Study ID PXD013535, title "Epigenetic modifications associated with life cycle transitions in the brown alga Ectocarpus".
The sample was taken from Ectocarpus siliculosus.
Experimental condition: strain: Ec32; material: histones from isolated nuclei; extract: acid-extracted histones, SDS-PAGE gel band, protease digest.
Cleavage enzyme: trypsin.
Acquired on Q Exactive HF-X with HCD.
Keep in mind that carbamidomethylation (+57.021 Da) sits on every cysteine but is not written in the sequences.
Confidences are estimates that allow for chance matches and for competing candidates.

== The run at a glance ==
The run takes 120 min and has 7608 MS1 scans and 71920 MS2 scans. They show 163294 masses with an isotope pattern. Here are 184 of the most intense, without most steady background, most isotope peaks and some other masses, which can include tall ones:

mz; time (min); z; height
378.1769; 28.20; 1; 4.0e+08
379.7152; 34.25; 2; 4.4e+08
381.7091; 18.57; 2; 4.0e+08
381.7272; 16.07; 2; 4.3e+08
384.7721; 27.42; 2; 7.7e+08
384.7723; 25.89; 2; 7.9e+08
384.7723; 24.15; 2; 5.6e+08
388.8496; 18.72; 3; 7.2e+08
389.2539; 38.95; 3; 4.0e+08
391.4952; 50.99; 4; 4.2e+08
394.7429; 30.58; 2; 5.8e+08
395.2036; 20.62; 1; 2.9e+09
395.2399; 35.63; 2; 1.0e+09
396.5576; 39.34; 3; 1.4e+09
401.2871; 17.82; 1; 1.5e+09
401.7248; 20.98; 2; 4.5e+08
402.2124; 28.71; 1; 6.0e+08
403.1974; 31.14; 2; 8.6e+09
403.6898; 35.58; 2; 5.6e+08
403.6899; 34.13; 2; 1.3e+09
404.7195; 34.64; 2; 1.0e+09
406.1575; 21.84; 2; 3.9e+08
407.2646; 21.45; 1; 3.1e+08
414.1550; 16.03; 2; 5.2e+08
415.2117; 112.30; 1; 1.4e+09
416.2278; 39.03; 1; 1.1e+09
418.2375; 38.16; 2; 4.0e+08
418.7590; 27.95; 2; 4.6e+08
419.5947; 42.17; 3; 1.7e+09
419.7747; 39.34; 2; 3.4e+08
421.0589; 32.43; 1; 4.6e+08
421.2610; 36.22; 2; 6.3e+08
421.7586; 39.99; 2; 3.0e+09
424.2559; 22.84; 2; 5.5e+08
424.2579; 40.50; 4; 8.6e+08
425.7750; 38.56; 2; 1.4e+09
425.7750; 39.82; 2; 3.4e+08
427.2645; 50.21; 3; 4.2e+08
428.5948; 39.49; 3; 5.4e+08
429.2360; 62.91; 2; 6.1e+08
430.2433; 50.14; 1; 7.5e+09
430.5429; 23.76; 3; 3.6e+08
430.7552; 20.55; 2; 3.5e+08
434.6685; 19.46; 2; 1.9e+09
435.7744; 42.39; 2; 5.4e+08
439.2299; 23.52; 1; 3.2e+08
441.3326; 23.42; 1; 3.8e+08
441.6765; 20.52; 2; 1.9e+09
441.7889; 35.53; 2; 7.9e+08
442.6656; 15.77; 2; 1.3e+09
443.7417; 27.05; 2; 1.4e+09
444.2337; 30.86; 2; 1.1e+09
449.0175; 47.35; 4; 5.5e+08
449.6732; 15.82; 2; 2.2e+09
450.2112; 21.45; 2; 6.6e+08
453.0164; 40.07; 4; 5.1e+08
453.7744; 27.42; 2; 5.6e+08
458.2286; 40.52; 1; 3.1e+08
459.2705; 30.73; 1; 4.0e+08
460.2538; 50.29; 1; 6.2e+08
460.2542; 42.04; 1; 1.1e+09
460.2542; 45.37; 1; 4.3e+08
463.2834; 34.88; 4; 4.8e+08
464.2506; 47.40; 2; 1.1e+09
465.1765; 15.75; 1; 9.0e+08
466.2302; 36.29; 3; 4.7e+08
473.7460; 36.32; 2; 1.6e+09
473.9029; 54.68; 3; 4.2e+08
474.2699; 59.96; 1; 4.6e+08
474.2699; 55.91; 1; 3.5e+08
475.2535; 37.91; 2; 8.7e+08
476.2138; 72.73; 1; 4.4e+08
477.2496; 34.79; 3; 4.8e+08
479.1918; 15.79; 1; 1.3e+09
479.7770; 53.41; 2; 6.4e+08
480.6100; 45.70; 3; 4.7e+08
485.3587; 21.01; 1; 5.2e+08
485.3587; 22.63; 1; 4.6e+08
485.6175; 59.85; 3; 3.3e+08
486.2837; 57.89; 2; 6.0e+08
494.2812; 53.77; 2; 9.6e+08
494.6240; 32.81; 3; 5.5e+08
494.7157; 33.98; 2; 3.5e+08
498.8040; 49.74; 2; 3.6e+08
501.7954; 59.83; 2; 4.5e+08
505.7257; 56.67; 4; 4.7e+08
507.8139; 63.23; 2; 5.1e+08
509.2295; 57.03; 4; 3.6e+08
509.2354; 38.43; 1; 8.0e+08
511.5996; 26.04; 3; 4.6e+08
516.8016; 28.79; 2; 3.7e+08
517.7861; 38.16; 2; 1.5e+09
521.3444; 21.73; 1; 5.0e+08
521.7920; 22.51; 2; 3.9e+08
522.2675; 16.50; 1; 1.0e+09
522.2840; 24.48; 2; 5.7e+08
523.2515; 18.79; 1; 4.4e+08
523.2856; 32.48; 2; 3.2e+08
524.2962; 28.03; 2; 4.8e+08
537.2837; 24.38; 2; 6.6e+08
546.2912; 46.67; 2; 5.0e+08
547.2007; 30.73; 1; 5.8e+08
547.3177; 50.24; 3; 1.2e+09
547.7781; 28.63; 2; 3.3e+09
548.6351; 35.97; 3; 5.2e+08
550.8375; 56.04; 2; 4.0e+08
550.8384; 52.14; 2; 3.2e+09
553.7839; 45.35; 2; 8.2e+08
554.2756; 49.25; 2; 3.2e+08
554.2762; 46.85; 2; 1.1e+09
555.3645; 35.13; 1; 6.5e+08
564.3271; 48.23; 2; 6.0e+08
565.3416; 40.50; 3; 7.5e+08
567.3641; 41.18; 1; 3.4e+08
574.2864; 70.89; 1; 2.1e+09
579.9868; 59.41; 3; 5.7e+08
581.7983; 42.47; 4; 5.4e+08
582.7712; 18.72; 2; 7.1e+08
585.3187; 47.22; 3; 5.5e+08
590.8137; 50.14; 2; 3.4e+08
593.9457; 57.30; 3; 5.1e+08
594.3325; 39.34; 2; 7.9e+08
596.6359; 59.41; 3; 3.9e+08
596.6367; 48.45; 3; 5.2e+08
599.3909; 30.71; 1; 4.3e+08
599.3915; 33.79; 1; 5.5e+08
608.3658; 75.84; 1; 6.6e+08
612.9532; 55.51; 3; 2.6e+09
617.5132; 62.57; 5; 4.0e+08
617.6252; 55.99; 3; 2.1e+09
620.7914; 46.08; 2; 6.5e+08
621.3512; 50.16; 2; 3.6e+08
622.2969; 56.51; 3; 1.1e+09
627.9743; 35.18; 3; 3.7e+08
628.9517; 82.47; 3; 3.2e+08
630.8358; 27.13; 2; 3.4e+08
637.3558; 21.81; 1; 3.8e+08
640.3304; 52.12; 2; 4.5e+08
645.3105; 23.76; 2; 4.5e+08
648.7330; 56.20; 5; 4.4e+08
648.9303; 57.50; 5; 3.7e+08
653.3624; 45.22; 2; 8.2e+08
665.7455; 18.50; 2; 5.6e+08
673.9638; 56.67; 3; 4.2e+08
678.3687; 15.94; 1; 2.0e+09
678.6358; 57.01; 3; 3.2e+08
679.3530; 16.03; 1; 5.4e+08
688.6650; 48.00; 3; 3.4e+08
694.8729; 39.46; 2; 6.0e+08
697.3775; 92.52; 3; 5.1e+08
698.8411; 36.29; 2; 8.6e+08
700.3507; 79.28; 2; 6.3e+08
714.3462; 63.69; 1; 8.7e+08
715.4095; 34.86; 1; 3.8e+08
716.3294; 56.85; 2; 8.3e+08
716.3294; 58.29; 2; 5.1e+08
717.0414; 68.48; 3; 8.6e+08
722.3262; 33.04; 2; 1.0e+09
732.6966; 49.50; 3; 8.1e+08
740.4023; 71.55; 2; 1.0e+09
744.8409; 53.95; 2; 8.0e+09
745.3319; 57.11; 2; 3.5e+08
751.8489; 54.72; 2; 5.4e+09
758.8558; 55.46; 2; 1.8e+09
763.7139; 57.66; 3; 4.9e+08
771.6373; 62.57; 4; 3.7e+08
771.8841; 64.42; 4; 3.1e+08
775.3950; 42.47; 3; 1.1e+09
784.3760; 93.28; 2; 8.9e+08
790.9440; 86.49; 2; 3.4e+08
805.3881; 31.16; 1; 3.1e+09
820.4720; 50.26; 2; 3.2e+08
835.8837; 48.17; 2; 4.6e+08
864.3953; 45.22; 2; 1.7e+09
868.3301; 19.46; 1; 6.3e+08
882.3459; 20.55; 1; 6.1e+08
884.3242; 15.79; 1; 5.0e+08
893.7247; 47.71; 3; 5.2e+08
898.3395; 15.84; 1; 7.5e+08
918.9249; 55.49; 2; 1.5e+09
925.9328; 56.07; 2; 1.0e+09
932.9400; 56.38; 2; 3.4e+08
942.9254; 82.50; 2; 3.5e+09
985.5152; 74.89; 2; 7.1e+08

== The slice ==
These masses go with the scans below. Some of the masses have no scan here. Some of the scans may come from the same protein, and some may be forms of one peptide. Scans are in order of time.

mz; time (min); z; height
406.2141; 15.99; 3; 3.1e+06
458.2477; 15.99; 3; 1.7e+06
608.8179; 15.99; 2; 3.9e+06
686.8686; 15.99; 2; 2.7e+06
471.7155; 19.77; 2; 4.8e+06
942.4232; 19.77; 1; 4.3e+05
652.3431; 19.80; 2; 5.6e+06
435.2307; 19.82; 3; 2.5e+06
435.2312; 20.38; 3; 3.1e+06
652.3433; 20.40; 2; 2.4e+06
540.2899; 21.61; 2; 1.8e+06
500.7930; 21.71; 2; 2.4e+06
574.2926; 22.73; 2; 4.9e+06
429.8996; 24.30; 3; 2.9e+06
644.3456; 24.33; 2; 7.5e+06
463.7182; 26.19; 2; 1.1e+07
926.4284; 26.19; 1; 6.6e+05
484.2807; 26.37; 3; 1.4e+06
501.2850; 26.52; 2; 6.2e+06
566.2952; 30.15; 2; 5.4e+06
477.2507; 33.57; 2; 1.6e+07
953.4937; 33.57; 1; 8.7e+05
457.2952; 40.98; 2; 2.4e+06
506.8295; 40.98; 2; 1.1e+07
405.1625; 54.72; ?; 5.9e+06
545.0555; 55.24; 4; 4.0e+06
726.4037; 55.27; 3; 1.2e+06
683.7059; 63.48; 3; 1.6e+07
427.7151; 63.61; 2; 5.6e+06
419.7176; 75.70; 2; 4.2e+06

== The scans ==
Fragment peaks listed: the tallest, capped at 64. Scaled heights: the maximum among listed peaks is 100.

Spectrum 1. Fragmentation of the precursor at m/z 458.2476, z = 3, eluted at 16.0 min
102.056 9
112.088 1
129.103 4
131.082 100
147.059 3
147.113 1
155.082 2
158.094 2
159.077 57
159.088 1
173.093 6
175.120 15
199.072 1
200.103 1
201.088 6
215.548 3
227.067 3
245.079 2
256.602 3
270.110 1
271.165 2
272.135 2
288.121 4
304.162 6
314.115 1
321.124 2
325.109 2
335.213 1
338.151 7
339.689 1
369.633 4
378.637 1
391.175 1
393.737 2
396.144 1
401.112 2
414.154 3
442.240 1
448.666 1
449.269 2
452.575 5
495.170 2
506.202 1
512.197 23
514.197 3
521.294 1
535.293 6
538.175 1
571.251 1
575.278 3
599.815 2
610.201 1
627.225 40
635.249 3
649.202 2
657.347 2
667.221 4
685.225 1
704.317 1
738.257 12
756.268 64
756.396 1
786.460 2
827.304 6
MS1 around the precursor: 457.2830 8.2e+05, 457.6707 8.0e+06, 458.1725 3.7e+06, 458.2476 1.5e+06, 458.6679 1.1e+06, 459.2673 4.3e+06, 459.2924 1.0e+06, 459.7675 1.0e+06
Fragment ions: 175.120: y1; 304.162: y2; 575.278: y5; 704.317: y6; 271.165: b4^2+; 335.213: b5^2+; 535.293: b9^2+; 599.815: b10^2+; 158.094: y1-NH3; 452.575: precursor-NH3^3+; 102.056: Imm-E; 112.088: Imm-R-NH3
Best match: RRVEKEAAEER (probable)
Protein: MRPL25 domain-containing protein (Esi_0058_0050, D7G4S4)

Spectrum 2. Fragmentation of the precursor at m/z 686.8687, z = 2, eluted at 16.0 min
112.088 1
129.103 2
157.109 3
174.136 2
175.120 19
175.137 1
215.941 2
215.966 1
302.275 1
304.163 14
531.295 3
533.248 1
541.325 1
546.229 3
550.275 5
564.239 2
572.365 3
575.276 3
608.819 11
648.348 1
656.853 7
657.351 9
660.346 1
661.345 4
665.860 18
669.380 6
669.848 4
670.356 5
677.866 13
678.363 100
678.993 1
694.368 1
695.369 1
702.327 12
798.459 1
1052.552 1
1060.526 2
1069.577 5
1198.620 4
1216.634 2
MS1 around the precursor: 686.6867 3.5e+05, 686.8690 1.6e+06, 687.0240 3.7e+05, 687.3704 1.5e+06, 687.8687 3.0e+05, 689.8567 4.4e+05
Same neutral mass as scan 1, at another charge and at about the same time. Recurring here: scan 1's y1, y2 and y5.
Fragment ions: 175.120: y1; 304.163: y2; 575.276: y5; 1060.526: y9; 1216.634: y10; 608.819: y10^2+; 541.325: b4; 798.459: b6; 1069.577: b9; 1198.620: b10; 157.109: y1-H2O; 1052.552: b9-NH3; 677.866: precursor-H2O^2+; 678.363: precursor-NH3^2+; 112.088: Imm-R-NH3
Best match: RRVEKEAAEER (confident)
Protein: MRPL25 domain-containing protein (Esi_0058_0050, D7G4S4)

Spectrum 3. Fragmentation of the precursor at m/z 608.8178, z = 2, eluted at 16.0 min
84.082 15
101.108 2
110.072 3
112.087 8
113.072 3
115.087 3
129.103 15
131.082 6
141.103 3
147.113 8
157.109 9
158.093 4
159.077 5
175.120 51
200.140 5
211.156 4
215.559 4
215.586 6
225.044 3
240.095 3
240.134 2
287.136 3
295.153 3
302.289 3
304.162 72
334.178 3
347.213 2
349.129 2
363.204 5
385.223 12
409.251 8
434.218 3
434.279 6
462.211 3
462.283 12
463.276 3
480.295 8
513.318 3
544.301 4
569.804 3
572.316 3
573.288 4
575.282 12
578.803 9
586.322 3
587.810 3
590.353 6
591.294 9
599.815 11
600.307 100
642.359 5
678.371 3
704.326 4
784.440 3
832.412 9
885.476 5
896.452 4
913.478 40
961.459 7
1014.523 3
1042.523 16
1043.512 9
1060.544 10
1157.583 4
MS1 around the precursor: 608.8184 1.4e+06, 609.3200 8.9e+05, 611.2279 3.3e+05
Relative to scan 1, the neutral mass is about 156.10 Da lighter. Recurring here: that scan's y1, y2, y5 and y6.
Fragment ions: 175.120: y1; 304.162: y2; 575.282: y5; 704.326: y6; 832.412: y7; 961.459: y8; 1060.544: y9; 385.223: b3; 513.318: b4; 642.359: b5; 784.440: b7; 913.478: b8; 1042.523: b9; 157.109: y1-H2O; 158.093: y1-NH3; 287.136: y2-NH3; 1043.512: y9-NH3; 896.452: b8-NH3; 1014.523: a9; 599.815: precursor-H2O^2+; 600.307: precursor-NH3^2+; 84.082: Imm-K-NH3; 101.108: Imm-K; 112.087: Imm-R-NH3
Best match: RVEKEAAEER (confident)
Protein: MRPL25 domain-containing protein (Esi_0058_0050, D7G4S4)

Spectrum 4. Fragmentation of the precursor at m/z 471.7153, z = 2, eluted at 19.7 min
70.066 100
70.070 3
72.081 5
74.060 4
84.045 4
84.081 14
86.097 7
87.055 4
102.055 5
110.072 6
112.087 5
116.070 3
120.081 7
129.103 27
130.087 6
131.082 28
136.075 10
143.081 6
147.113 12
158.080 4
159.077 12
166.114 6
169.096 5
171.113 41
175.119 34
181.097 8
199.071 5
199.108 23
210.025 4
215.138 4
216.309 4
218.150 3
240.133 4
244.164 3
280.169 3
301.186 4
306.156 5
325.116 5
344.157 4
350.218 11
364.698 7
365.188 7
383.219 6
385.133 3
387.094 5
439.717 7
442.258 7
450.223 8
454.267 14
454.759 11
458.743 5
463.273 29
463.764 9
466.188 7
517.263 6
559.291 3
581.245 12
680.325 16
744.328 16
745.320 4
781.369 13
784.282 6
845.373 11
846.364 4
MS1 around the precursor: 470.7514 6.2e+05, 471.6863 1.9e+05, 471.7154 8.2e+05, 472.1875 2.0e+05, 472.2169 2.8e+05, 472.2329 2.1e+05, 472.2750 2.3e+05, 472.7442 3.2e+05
Fragment ions: 147.113: y1; 218.150: y2; 365.188: y3; 744.328: y6; 845.373: y7; 199.108: b2; 129.103: y1-H2O; 130.087: y1-NH3; 301.186: y3-CH4SO; 517.263: y5-CH4SO; 680.325: y6-CH4SO; 781.369: y7-CH4SO; 181.097: b2-H2O; 344.157: b3-H2O; 171.113: a2; 439.717: precursor-CH4SO^2+; 70.066: Imm-P; 74.060: Imm-T; 84.045: Imm-E-H2O; 84.081: Imm-K-NH3; 102.055: Imm-E; 136.075: Imm-Y
Best match: PTYSEM(+15.99)AK (confident)
Protein: H15 domain-containing protein (Esi_0004_0149, D8LMF1)

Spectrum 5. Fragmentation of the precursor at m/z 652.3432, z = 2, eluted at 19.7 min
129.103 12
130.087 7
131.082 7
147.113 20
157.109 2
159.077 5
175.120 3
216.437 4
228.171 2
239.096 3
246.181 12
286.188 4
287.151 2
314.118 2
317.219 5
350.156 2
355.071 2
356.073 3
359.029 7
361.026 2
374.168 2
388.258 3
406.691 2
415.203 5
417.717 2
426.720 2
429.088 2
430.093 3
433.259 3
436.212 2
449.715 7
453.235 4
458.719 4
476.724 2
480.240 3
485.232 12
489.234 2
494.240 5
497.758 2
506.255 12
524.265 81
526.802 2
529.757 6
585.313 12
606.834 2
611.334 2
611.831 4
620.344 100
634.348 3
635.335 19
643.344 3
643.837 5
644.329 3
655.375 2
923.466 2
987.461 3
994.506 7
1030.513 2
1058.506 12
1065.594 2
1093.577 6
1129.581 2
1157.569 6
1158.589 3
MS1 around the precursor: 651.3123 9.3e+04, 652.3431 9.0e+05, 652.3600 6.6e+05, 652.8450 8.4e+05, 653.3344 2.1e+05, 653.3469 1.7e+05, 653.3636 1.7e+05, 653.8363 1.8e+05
Fragment ions: 147.113: y1; 246.181: y2; 317.219: y3; 388.258: y4; 585.313: b6; 415.203: b8^2+; 458.719: b9^2+; 987.461: b10; 494.240: b10^2+; 1058.506: b11; 529.757: b11^2+; 1157.569: b12; 129.103: y1-H2O; 130.087: y1-NH3; 228.171: y2-H2O; 655.375: y7-CH4SO; 1129.581: y12-H2O; 406.691: b8-NH3^2+; 449.715: b9-H2O^2+; 923.466: b10-CH4SO; 485.232: b10-H2O^2+; 994.506: b11-CH4SO; 1093.577: b12-CH4SO; 1030.513: a11; 620.344: precursor-CH4SO^2+; 643.344: precursor-H2O^2+; 643.837: precursor-NH3^2+
Best match: RAATNAPM(+15.99)SAAVK (confident)
Protein: MRPL25 domain-containing protein (Esi_0058_0050, D7G4S4)

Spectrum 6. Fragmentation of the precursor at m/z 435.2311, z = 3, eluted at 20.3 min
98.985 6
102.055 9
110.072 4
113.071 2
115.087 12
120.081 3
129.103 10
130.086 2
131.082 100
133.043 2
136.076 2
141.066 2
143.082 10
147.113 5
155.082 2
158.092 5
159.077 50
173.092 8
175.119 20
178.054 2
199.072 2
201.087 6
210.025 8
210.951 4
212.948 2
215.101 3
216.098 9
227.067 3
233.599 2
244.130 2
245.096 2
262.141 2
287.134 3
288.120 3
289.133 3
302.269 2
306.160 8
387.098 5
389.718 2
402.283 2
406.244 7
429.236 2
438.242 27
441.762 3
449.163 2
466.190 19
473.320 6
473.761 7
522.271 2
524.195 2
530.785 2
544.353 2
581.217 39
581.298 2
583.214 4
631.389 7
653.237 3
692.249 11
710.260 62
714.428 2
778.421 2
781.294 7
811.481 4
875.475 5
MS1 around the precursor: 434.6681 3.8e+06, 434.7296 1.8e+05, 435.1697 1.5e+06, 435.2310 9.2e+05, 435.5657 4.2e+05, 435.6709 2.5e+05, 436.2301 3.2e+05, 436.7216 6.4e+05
Fragment ions: 175.119: y1; 402.283: y3; 473.320: y4; 544.353: y5; 631.389: y6; 778.421: y7; 389.718: y7^2+; 875.475: y8; 438.242: y8^2+; 473.761: y9^2+; 530.785: y10^2+; 143.082: b2; 244.130: b3; 158.092: y1-NH3; 714.428: y7-CH4SO; 811.481: y8-CH4SO; 406.244: y8-CH4SO^2+; 441.762: y9-CH4SO^2+; 522.271: y10-NH3^2+; 115.087: a2; 287.134: internal ATN
Best match: AATNAPM(+15.99)SAAVKR (confident)
Protein: MRPL25 domain-containing protein (Esi_0058_0050, D7G4S4)

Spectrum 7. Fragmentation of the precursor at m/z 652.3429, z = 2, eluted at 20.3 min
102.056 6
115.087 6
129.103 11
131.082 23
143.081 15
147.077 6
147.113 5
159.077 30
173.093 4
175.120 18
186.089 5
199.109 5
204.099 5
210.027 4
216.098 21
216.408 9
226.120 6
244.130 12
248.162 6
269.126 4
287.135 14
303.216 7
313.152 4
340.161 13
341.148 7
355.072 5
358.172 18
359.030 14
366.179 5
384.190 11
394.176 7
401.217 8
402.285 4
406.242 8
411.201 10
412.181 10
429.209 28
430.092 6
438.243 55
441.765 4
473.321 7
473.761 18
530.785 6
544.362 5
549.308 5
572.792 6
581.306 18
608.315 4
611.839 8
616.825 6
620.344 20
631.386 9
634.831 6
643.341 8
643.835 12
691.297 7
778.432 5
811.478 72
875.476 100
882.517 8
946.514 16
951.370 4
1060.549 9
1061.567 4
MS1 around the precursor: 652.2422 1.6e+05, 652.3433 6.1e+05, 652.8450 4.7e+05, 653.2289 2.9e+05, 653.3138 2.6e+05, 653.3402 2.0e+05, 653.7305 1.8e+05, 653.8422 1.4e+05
Same neutral mass as scan 6, in a different charge state and at about the same time. Shared peaks include scan 6's y4, y5, y6, y7, y8, y8^2+, y9^2+ and y10^2+.
Fragment ions: 175.120: y1; 303.216: y2; 402.285: y3; 473.321: y4; 544.362: y5; 631.386: y6; 778.432: y7; 875.476: y8; 438.243: y8^2+; 946.514: y9; 473.761: y9^2+; 1060.549: y10; 530.785: y10^2+; 581.306: y11^2+; 616.825: y12^2+; 143.081: b2; 244.130: b3; 358.172: b4; 429.209: b5; 811.478: y8-CH4SO; 406.242: y8-CH4SO^2+; 882.517: y9-CH4SO; 441.765: y9-CH4SO^2+; 549.308: y11-CH4SO^2+; 572.792: y11-NH3^2+; 608.315: y12-NH3^2+; 226.120: b3-H2O; 340.161: b4-H2O; 341.148: b4-NH3; 411.201: b5-H2O; 412.181: b5-NH3; 115.087: a2; 401.217: a5; 620.344: precursor-CH4SO^2+; 643.341: precursor-H2O^2+; 643.835: precursor-NH3^2+; 131.082: internal SA-CO; 159.077: internal SA; 173.093: internal AT; 186.089: internal NA; 216.098: internal TN; 269.126: internal ATN-H2O; 287.135: internal ATN; 384.190: internal TNAP
Best match: AATNAPM(+15.99)SAAVKR (confident)
Protein: MRPL25 domain-containing protein (Esi_0058_0050, D7G4S4)

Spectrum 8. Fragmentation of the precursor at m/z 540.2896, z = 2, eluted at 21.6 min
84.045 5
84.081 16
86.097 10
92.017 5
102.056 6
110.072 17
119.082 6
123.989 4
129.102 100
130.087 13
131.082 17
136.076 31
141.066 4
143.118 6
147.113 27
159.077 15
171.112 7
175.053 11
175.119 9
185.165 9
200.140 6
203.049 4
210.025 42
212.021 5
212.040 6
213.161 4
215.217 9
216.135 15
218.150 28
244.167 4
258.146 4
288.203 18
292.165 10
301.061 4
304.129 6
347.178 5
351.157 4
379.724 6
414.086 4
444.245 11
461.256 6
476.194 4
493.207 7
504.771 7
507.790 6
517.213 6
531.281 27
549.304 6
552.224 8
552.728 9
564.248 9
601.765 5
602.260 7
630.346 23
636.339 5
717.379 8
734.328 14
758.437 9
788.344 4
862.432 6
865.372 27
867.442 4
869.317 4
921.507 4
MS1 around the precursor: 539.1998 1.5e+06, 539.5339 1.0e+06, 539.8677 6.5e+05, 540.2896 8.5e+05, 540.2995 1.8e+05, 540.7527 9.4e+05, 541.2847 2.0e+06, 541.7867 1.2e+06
Fragment ions: 147.113: y1; 218.150: y2; 444.245: y4; 531.281: y5; 630.346: y6; 758.437: y7; 379.724: y7^2+; 921.507: y8; 461.256: y8^2+; 504.771: y9^2+; 159.077: b2; 549.304: b5; 636.339: b6; 862.432: b8; 129.102: y1-H2O; 130.087: y1-NH3; 200.140: y2-H2O; 141.066: b2-H2O; 304.129: b3-H2O; 131.082: a2; 84.045: Imm-E-H2O; 84.081: Imm-K-NH3; 102.056: Imm-E; 136.076: Imm-Y
Best match: ASYKVSPEAK (confident)
Protein: H15 domain-containing protein (Esi_0004_0149, D8LMF1)

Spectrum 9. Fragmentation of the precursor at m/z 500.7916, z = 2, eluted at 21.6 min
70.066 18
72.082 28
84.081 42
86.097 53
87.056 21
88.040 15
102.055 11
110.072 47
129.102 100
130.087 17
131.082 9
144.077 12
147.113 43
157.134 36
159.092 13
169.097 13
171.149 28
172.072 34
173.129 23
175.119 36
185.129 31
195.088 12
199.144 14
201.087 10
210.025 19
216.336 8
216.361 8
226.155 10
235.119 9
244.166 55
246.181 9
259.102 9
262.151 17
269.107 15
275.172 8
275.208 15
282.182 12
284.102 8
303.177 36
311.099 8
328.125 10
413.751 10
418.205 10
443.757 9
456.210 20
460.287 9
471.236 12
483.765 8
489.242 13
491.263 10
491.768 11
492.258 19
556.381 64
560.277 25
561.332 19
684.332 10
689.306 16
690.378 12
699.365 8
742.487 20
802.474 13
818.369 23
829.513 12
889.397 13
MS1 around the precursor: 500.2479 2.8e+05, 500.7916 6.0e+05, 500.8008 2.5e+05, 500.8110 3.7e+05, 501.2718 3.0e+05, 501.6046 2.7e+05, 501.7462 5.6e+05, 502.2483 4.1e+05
Fragment ions: 147.113: y1; 275.208: y2; 556.381: y5; 742.487: y7; 829.513: y8; 172.072: b2; 259.102: b3; 129.102: y1-H2O; 130.087: y1-NH3; 328.125: b4-H2O; 87.056: a1; 144.077: a2; 282.182: internal PAI; 70.066: Imm-P; 72.082: Imm-V; 84.081: Imm-K-NH3; 86.097: Imm-L/I
Best match: NGSSVPAIKK (confident)
Protein: H15 domain-containing protein (Esi_0004_0149, D8LMF1)
Likely also present: LAEEAADQR [z=2] - 175.119: y1; 185.129: b2; 303.177: y2; 418.205: y3; 489.242: y4; 560.277: y5; 818.369: y7; 889.397: y8

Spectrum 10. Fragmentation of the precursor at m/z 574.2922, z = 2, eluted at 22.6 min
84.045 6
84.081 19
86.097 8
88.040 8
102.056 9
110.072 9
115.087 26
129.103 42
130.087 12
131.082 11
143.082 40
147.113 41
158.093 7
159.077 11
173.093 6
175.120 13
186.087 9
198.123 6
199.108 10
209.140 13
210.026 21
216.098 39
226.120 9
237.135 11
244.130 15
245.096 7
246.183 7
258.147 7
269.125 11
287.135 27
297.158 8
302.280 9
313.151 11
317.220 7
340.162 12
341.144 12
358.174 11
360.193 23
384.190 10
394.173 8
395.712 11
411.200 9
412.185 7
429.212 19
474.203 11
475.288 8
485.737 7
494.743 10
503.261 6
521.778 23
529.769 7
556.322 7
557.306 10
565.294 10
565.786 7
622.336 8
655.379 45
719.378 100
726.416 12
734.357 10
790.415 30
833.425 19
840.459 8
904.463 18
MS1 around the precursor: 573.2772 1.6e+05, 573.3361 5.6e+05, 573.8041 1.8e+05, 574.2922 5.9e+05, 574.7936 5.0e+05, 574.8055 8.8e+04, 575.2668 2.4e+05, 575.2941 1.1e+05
Against scan 7, the neutral mass is about 156.10 Da lighter. Recurring here: scan 7's b2, b3, b4 and b5. Shifted by that mass: scan 7's y2 to 147.113 (y1 here), y3 to 246.183 (y2 here), y4 to 317.220 (y3 here), y6 to 475.288 (y5 here), y8 to 719.378 (y7 here).
Fragment ions: 147.113: y1; 246.183: y2; 317.220: y3; 475.288: y5; 719.378: y7; 360.193: y7^2+; 790.415: y8; 395.712: y8^2+; 904.463: y9; 503.261: y10^2+; 143.082: b2; 244.130: b3; 358.174: b4; 429.212: b5; 129.103: y1-H2O; 130.087: y1-NH3; 655.379: y7-CH4SO; 726.416: y8-CH4SO; 840.459: y9-CH4SO; 494.743: y10-NH3^2+; 529.769: y11-H2O^2+; 226.120: b3-H2O; 340.162: b4-H2O; 341.144: b4-NH3; 411.200: b5-H2O; 412.185: b5-NH3; 115.087: a2; 565.294: precursor-H2O^2+; 565.786: precursor-NH3^2+; 131.082: internal SA-CO; 158.093: internal NA-CO; 159.077: internal SA; 173.093: internal AT; 186.087: internal NA; 216.098: internal TN; 245.096: internal PM(+15.99); 269.125: internal ATN-H2O; 287.135: internal ATN; 384.190: internal TNAP; 474.203: internal PM(+15.99)SAA; 84.081: Imm-K-NH3
Best match: AATNAPM(+15.99)SAAVK (confident)
Protein: MRPL25 domain-containing protein (Esi_0058_0050, D7G4S4)

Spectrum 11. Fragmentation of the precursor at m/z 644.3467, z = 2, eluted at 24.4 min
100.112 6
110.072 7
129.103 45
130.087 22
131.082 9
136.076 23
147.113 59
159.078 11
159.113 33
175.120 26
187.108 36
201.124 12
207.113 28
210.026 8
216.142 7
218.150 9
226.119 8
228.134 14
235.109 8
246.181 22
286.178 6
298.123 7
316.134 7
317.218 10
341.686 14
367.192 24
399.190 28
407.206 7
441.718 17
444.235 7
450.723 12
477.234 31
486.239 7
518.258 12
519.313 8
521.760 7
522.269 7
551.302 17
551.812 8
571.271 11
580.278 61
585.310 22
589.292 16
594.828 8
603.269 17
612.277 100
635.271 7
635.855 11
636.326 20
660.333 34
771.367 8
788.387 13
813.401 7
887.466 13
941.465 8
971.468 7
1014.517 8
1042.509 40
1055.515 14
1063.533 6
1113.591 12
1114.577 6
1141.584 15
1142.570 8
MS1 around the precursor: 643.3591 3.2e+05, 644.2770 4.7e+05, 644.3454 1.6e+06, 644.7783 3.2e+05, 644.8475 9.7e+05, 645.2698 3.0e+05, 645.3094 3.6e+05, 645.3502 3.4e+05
Relative to scan 5, this peptide measures about 15.99 Da lighter. Recurring here: that scan's b6, y1, y2 and y3. Shifted by that mass, divided by the ion's charge: that scan's b8^2+ to 407.206, b9^2+ to 450.723, b10 to 971.468, b10^2+ to 486.239, b11 to 1042.509.
Fragment ions: 147.113: y1; 246.181: y2; 317.218: y3; 585.310: b6; 341.686: b7^2+; 813.401: b8; 407.206: b8^2+; 450.723: b9^2+; 971.468: b10; 486.239: b10^2+; 1042.509: b11; 521.760: b11^2+; 1141.584: b12; 129.103: y1-H2O; 130.087: y1-NH3; 522.269: y11-NH3^2+; 441.718: b9-H2O^2+; 477.234: b10-H2O^2+; 1014.517: a11; 298.123: internal PMS-H2O; 316.134: internal PMS
Best match: RAATNAPMSAAVK (confident)
Protein: MRPL25 domain-containing protein (Esi_0058_0050, D7G4S4)

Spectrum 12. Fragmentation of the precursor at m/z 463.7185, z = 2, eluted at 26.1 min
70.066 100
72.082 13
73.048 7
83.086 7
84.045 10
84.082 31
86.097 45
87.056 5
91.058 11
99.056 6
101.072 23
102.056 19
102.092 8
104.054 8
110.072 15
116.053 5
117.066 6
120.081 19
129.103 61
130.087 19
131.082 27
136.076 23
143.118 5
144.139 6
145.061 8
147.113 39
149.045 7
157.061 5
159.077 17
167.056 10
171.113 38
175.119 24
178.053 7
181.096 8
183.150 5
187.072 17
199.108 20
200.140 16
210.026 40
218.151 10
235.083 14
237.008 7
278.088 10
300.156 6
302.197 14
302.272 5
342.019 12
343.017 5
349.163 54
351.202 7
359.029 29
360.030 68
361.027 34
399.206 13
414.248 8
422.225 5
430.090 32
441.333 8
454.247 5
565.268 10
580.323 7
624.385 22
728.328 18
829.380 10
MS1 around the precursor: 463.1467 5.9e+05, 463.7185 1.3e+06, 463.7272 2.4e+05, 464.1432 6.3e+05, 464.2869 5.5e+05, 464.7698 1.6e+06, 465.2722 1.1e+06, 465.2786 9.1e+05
Compared with scan 4, this peptide measures about 15.99 Da lighter. The peaks in common include scan 4's b2, y1 and y2. Shifted by that mass: scan 4's y6 to 728.328, y7 to 829.380.
Fragment ions: 147.113: y1; 218.151: y2; 565.268: y5; 728.328: y6; 829.380: y7; 199.108: b2; 129.103: y1-H2O; 130.087: y1-NH3; 200.140: y2-H2O; 181.096: b2-H2O; 171.113: a2; 70.066: Imm-P; 84.045: Imm-E-H2O; 84.082: Imm-K-NH3; 102.056: Imm-E; 104.054: Imm-M; 136.076: Imm-Y
Best match: PTYSEMAK (confident)
Protein: H15 domain-containing protein (Esi_0004_0149, D8LMF1)

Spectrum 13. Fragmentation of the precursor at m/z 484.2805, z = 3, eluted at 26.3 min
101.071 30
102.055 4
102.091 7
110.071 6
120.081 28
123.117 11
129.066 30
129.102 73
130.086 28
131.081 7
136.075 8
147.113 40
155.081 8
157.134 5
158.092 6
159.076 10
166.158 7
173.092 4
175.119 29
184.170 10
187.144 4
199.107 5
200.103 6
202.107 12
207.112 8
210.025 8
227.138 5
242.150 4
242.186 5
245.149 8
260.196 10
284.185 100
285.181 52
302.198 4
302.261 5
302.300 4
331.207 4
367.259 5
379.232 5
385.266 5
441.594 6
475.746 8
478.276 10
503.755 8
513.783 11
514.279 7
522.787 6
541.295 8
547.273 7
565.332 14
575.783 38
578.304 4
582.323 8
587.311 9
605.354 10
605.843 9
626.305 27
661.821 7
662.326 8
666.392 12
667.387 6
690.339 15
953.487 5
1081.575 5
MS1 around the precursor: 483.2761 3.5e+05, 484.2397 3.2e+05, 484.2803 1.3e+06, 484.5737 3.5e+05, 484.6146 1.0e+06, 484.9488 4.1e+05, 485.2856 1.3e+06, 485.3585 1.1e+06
Fragment ions: 147.113: y1; 260.196: y2; 565.332: y5; 666.392: y6; 953.487: y9; 1081.575: y10; 541.295: y10^2+; 605.354: y11^2+; 441.594: y12^3+; 129.066: b2; 242.150: b3; 522.787: b11^2+; 129.102: y1-H2O; 130.086: y1-NH3; 242.186: y2-H2O; 513.783: b11-H2O^2+; 514.279: b11-NH3^2+; 587.311: b12-H2O^2+; 101.071: a2; 478.276: precursor-H2O^3+; 102.055: Imm-E; 120.081: Imm-F
Best match: GALKKGTETGTFIK (confident)
Protein: H15 domain-containing protein (Esi_0004_0149, D8LMF1)

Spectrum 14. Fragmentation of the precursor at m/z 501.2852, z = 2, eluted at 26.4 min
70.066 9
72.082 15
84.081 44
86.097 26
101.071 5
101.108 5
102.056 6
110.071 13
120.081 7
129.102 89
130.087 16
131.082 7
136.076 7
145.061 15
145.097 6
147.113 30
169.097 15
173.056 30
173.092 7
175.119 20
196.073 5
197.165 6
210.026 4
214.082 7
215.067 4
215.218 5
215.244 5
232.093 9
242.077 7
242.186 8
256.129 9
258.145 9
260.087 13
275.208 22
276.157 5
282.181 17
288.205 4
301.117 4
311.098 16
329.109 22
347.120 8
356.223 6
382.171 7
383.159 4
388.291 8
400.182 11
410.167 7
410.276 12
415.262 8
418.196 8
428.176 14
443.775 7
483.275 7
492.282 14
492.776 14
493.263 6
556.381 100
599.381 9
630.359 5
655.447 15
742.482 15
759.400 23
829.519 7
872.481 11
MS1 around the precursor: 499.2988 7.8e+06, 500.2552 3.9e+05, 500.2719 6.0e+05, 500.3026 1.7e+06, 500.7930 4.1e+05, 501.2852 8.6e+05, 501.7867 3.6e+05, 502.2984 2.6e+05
Compared with scan 9, this peptide measures about 0.99 Da heavier. Recurring here: scan 9's y1, y2, y5, y7 and y8. Shifted by that mass: scan 9's b2 to 173.056, b3 to 260.087.
Fragment ions: 147.113: y1; 275.208: y2; 388.291: y3; 556.381: y5; 655.447: y6; 742.482: y7; 829.519: y8; 415.262: y8^2+; 443.775: y9^2+; 173.056: b2; 260.087: b3; 347.120: b4; 129.102: y1-H2O; 130.087: y1-NH3; 242.077: b3-H2O; 329.109: b4-H2O; 428.176: b5-H2O; 145.061: a2; 232.093: a3; 492.282: precursor-H2O^2+; 492.776: precursor-NH3^2+; 169.097: internal PA; 242.186: internal IK; 282.181: internal PAI; 410.276: internal PAIK; 70.066: Imm-P; 72.082: Imm-V; 84.081: Imm-K-NH3; 86.097: Imm-L/I; 101.108: Imm-K
Best match: N(+0.98)GSSVPAIKK (confident)
Protein: H15 domain-containing protein (Esi_0004_0149, D8LMF1)

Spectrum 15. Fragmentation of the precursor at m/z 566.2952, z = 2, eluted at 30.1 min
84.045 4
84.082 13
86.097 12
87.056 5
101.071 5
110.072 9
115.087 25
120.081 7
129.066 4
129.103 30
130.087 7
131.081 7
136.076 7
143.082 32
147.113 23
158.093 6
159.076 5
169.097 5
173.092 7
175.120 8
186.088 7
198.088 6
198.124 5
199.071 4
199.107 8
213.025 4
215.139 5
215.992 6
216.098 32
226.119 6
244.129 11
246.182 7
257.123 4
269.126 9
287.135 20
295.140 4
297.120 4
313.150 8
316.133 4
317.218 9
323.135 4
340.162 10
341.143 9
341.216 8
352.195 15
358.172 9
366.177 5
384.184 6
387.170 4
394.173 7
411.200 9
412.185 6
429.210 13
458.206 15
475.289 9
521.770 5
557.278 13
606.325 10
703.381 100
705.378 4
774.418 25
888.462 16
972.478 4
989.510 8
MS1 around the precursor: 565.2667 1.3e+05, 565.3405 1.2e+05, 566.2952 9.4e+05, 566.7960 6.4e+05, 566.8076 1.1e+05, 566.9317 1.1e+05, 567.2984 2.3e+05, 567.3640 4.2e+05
Compared with scan 10, the neutral mass is about 15.99 Da lighter. The peaks in common include scan 10's b2, b3, b4, b5, y1, y2, y3 and y5. Shifted by that mass, divided by the ion's charge: that scan's y7 to 703.381, y7^2+ to 352.195, y8 to 774.418, y9 to 888.462.
Fragment ions: 147.113: y1; 246.182: y2; 317.218: y3; 475.289: y5; 606.325: y6; 703.381: y7; 352.195: y7^2+; 774.418: y8; 888.462: y9; 989.510: y10; 143.082: b2; 244.129: b3; 358.172: b4; 429.210: b5; 129.103: y1-H2O; 130.087: y1-NH3; 972.478: y10-NH3; 521.770: y11-H2O^2+; 226.119: b3-H2O; 340.162: b4-H2O; 341.143: b4-NH3; 411.200: b5-H2O; 412.185: b5-NH3; 115.087: a2; 131.081: internal SA-CO; 158.093: internal NA-CO; 159.076: internal SA; 169.097: internal AP; 173.092: internal AT; 186.088: internal NA; 198.088: internal TN-H2O; 216.098: internal TN; 269.126: internal ATN-H2O; 287.135: internal ATN; 316.133: internal PMS; 387.170: internal APMS; 458.206: internal PMSAA; 557.278: internal PMSAAV; 84.082: Imm-K-NH3; 87.056: Imm-N
Best match: AATNAPMSAAVK (confident)
Protein: MRPL25 domain-containing protein (Esi_0058_0050, D7G4S4)

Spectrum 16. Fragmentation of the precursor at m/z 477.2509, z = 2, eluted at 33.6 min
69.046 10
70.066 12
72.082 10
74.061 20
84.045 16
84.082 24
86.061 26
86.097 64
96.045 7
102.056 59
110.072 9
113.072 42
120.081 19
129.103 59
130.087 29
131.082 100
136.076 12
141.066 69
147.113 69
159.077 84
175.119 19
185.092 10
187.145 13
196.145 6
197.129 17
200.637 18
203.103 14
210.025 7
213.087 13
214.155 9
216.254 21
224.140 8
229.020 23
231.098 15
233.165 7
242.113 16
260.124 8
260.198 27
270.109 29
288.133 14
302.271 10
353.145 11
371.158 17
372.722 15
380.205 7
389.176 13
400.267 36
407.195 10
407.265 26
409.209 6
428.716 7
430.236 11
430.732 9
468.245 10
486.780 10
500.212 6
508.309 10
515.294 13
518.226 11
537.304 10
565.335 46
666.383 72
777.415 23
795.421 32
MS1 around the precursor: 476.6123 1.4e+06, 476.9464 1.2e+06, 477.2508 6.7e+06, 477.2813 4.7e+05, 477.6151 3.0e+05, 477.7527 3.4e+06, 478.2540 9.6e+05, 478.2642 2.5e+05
Relative to scan 13, the neutral mass is about 497.33 Da lighter. Shared peaks include that scan's y1, y2, y5 and y6.
Fragment ions: 147.113: y1; 260.198: y2; 407.265: y3; 508.309: y4; 565.335: y5; 666.383: y6; 795.421: y7; 159.077: b2; 129.103: y1-H2O; 130.087: y1-NH3; 777.415: y7-H2O; 141.066: b2-H2O; 270.109: b3-H2O; 371.158: b4-H2O; 131.082: a2; 260.124: a3; 468.245: precursor-H2O^2+; 203.103: internal TE-CO; 213.087: internal TE-H2O; 231.098: internal TE; 407.195: internal TGTF; 74.061: Imm-T; 84.045: Imm-E-H2O; 84.082: Imm-K-NH3; 86.097: Imm-L/I; 102.056: Imm-E; 120.081: Imm-F
Best match: GTETGTFIK (confident)
Protein: H15 domain-containing protein (Esi_0004_0149, D8LMF1)

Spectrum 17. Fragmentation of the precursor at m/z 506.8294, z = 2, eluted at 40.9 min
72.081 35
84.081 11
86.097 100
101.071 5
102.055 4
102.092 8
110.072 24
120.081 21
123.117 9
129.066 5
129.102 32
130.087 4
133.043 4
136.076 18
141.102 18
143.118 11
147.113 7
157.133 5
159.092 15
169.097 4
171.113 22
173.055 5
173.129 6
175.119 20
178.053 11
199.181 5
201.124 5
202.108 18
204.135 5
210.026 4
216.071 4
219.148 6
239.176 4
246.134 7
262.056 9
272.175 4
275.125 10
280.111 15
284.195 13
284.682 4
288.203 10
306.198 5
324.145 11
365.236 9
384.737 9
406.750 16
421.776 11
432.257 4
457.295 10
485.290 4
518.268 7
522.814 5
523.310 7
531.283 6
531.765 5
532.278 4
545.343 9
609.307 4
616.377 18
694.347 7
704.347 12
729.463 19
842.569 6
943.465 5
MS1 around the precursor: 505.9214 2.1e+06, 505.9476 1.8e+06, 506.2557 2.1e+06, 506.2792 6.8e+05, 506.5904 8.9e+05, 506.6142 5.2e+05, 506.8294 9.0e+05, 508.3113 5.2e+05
Fragment ions: 175.119: y1; 432.257: y3; 545.343: y4; 616.377: y5; 729.463: y6; 365.236: y6^2+; 421.776: y7^2+; 457.295: y8^2+; 171.113: b2; 284.195: b3; 143.118: a2; 72.081: Imm-V; 84.081: Imm-K-NH3; 86.097: Imm-L/I; 102.055: Imm-E
Best match: VAILALKER (confident)
Protein: H15 domain-containing protein (Esi_0004_0149, D8LMF1)

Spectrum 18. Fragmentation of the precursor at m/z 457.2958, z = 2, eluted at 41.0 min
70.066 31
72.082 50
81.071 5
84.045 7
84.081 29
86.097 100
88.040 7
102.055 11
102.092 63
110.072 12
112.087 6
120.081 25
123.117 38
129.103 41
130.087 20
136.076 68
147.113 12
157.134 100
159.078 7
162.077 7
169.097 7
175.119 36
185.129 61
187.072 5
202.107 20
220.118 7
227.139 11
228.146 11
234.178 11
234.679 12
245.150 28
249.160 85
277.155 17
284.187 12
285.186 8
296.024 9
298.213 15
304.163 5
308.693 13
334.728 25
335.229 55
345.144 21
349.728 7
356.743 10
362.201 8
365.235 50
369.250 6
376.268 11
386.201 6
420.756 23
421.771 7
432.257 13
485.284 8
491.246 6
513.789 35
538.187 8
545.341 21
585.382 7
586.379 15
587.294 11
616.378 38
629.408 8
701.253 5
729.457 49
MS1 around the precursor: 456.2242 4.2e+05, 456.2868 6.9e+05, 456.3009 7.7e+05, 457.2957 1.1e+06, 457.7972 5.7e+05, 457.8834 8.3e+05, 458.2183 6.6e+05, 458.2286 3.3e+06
Compared with scan 17, the neutral mass is about 99.07 Da lighter. The two peak together, so the shorter may have broken off the longer in the ion source. The peaks in common include scan 17's y1, y3, y4, y5, y6 and y6^2+. Moved by the same mass: that scan's b3 to 185.129 (b2 here).
Fragment ions: 175.119: y1; 304.163: y2; 432.257: y3; 545.341: y4; 616.378: y5; 308.693: y5^2+; 729.457: y6; 365.235: y6^2+; 185.129: b2; 298.213: b3; 369.250: b4; 157.134: a2; 84.045: Imm-E-H2O; 84.081: Imm-K-NH3; 86.097: Imm-L/I; 102.055: Imm-E; 112.087: Imm-R-NH3
Best match: AILALKER (confident)
Protein: H15 domain-containing protein (Esi_0004_0149, D8LMF1)

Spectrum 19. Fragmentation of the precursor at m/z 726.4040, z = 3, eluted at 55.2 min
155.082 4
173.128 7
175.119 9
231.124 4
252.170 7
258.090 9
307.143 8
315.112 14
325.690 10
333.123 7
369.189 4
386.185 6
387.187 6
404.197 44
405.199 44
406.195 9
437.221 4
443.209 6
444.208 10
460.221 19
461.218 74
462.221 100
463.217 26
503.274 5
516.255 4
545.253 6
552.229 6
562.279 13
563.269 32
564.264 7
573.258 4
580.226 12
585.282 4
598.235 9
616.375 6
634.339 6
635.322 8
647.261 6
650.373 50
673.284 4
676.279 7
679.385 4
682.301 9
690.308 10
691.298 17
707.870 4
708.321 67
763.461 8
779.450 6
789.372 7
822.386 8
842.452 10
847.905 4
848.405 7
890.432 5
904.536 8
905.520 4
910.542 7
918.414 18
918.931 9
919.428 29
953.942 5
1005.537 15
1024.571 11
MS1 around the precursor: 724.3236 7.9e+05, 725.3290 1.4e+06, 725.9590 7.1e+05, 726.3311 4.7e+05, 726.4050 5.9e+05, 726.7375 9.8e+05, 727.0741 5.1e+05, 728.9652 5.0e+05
Fragment ions: 175.119: y1; 650.373: y5; 325.690: y5^2+; 763.461: y6; 910.542: y7; 1024.571: y8; 679.385: b6; 842.452: b7; 634.339: b11^2+; 707.870: b12^2+
Best match: KHIQATYPTLNFLPHQLR (probable)
Protein: H15 domain-containing protein (Esi_0004_0149, D8LMF1)

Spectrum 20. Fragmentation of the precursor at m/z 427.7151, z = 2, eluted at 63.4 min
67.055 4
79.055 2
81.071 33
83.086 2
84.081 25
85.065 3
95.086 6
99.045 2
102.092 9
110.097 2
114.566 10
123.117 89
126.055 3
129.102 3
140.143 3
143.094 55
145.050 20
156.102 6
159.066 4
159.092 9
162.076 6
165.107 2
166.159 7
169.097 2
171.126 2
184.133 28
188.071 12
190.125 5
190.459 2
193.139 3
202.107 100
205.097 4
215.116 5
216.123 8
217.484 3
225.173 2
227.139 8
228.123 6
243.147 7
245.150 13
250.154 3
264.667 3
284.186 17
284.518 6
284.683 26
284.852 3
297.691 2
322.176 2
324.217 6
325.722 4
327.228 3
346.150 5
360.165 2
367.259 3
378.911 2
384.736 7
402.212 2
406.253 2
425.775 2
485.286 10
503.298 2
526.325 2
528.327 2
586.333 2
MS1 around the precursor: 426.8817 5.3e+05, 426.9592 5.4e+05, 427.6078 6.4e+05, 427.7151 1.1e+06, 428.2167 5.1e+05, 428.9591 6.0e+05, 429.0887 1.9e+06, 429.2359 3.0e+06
Fragment ions: 205.097: y1; 503.298: b5; 169.097: b2-NH3; 485.286: b5-H2O; 243.147: b5-H2O^2+; 586.333: b6-CH4SO; 84.081: Imm-K-NH3; 159.092: Imm-W
Best match: KGLFGM(+15.99)W (probable)
Protein: MRPL25 domain-containing protein (Esi_0058_0050, D7G4S4)

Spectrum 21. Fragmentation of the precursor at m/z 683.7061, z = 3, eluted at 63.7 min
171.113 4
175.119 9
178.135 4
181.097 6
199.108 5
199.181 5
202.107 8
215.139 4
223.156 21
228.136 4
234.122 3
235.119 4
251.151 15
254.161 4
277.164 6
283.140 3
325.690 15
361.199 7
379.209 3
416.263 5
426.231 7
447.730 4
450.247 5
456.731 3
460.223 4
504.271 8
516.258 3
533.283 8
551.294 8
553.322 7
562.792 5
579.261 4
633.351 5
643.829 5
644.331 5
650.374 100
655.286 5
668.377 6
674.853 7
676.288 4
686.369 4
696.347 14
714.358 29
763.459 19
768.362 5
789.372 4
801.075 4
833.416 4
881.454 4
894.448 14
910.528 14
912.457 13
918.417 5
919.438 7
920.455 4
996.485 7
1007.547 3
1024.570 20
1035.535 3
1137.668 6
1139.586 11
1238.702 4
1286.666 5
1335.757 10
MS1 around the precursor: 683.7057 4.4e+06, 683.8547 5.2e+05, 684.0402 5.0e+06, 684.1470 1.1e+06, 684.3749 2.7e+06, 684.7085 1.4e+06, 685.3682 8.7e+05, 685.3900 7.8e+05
Compared with scan 19, the neutral mass is about 128.09 Da lighter. Shared peaks include that scan's y1, y5, y5^2+, y6, y7 and y8. Shifted by that mass, divided by the ion's charge: scan 19's b6 to 551.294 (b5 here), b7 to 714.358 (b6 here), b12^2+ to 643.829 (b11^2+ here).
Fragment ions: 175.119: y1; 416.263: y3; 553.322: y4; 277.164: y4^2+; 650.374: y5; 325.690: y5^2+; 763.459: y6; 910.528: y7; 1024.570: y8; 1238.702: y10; 1335.757: y11; 668.377: y11^2+; 251.151: b2; 379.209: b3; 450.247: b4; 551.294: b5; 714.358: b6; 912.457: b8; 456.731: b8^2+; 1139.586: b10; 1286.666: b11; 643.829: b11^2+; 881.454: b15^2+; 633.351: y5-NH3; 361.199: b3-H2O; 533.283: b5-H2O; 696.347: b6-H2O; 894.448: b8-H2O; 447.730: b8-H2O^2+; 504.271: b9-H2O^2+; 223.156: a2; 171.113: internal PT-CO; 181.097: internal PT-H2O; 199.108: internal PT; 215.139: internal TL; 228.136: internal LN; 235.119: internal PH; 644.331: b11^2+ iso1
Best match: HIQATYPTLNFLPHQLR (confident)
Protein: H15 domain-containing protein (Esi_0004_0149, D8LMF1)

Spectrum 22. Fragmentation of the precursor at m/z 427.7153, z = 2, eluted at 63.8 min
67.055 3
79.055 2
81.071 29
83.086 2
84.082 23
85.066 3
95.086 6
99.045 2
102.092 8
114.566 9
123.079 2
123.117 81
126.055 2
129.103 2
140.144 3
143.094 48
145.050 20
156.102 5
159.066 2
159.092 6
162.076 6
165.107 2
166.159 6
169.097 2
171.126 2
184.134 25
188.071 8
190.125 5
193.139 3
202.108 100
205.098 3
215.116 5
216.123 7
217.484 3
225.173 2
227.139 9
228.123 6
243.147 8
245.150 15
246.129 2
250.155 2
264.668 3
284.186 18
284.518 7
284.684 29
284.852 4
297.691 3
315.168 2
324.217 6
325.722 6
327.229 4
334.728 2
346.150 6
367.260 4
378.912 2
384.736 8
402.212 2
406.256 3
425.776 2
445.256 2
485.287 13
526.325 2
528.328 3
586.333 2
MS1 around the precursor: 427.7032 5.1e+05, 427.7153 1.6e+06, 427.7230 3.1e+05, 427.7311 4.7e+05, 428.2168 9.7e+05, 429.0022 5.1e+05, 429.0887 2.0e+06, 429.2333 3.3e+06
Fragment ions: 205.098: y1; 169.097: b2-NH3; 485.287: b5-H2O; 243.147: b5-H2O^2+; 586.333: b6-CH4SO; 84.082: Imm-K-NH3; 159.092: Imm-W
Best match: KGLFGM(+15.99)W (possible)
Protein: MRPL25 domain-containing protein (Esi_0058_0050, D7G4S4), if the peptide is right

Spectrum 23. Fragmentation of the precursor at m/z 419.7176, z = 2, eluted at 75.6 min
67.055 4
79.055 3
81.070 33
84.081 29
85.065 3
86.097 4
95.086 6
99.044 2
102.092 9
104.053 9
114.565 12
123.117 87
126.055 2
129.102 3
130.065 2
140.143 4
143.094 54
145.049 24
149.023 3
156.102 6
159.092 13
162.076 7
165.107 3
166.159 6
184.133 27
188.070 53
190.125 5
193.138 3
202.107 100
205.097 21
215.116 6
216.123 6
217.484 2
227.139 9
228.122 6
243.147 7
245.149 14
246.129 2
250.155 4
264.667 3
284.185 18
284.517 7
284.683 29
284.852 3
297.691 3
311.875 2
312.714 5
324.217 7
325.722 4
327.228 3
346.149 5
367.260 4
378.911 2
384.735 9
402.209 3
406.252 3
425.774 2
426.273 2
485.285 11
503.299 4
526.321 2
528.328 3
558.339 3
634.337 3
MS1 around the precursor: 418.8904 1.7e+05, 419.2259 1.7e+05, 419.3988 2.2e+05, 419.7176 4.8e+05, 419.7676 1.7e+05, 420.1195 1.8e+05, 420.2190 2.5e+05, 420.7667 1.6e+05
Fragment ions: 205.097: y1; 503.299: b5; 634.337: b6; 485.285: b5-H2O; 243.147: b5-H2O^2+; 84.081: Imm-K-NH3; 86.097: Imm-L/I; 104.053: Imm-M; 159.092: Imm-W
Best match: KGLFGMW (probable)
Protein: MRPL25 domain-containing protein (Esi_0058_0050, D7G4S4)

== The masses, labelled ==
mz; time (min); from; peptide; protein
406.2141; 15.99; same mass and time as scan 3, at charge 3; RVEKEAAEER; MRPL25 domain-containing protein (D7G4S4)
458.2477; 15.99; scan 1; RRVEKEAAEER; MRPL25 domain-containing protein (D7G4S4)
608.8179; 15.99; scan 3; RVEKEAAEER; MRPL25 domain-containing protein (D7G4S4)
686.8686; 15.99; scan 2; RRVEKEAAEER; MRPL25 domain-containing protein (D7G4S4)
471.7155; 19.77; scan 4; PTYSEM(+15.99)AK; H15 domain-containing protein (D8LMF1)
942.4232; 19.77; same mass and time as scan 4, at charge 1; PTYSEM(+15.99)AK; H15 domain-containing protein (D8LMF1)
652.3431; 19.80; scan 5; RAATNAPM(+15.99)SAAVK; MRPL25 domain-containing protein (D7G4S4)
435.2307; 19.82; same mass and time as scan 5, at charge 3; RAATNAPM(+15.99)SAAVK; MRPL25 domain-containing protein (D7G4S4)
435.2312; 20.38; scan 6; AATNAPM(+15.99)SAAVKR; MRPL25 domain-containing protein (D7G4S4)
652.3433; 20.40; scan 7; AATNAPM(+15.99)SAAVKR; MRPL25 domain-containing protein (D7G4S4)
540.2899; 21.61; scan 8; ASYKVSPEAK; H15 domain-containing protein (D8LMF1)
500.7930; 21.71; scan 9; NGSSVPAIKK; H15 domain-containing protein (D8LMF1)
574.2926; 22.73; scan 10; AATNAPM(+15.99)SAAVK; MRPL25 domain-containing protein (D7G4S4)
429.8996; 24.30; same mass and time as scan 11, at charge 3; RAATNAPMSAAVK; MRPL25 domain-containing protein (D7G4S4)
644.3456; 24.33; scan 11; RAATNAPMSAAVK; MRPL25 domain-containing protein (D7G4S4)
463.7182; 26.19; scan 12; PTYSEMAK; H15 domain-containing protein (D8LMF1)
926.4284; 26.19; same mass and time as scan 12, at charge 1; PTYSEMAK; H15 domain-containing protein (D8LMF1)
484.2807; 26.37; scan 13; GALKKGTETGTFIK; H15 domain-containing protein (D8LMF1)
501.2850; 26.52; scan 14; N(+0.98)GSSVPAIKK; H15 domain-containing protein (D8LMF1)
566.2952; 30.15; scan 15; AATNAPMSAAVK; MRPL25 domain-containing protein (D7G4S4)
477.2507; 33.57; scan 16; GTETGTFIK; H15 domain-containing protein (D8LMF1)
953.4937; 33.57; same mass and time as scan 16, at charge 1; GTETGTFIK; H15 domain-containing protein (D8LMF1)
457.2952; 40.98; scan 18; AILALKER; H15 domain-containing protein (D8LMF1)
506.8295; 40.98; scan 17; VAILALKER; H15 domain-containing protein (D8LMF1)
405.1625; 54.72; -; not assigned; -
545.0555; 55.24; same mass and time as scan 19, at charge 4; KHIQATYPTLNFLPHQLR; H15 domain-containing protein (D8LMF1)
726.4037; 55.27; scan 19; KHIQATYPTLNFLPHQLR; H15 domain-containing protein (D8LMF1)
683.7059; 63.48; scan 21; HIQATYPTLNFLPHQLR; H15 domain-containing protein (D8LMF1)
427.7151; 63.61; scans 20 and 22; KGLFGM(+15.99)W; MRPL25 domain-containing protein (D7G4S4)
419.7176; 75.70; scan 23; KGLFGMW; MRPL25 domain-containing protein (D7G4S4)

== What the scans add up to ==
- Scans 1, 2, 3, 5, 6, 7, 10, 11, 15, 20 and 23: 6 peptides of MRPL25 domain-containing protein (Esi_0058_0050, D7G4S4). These scans cover residues 211-234 and 249-255 of its 255 residues. Scan 22 may belong here too.
- Scans 4, 8, 9, 12, 13, 14, 16, 17, 18, 19 and 21: 9 peptides of H15 domain-containing protein (Esi_0004_0149, D8LMF1). These scans cover residues 2-59 and 62-71 of its 154 residues.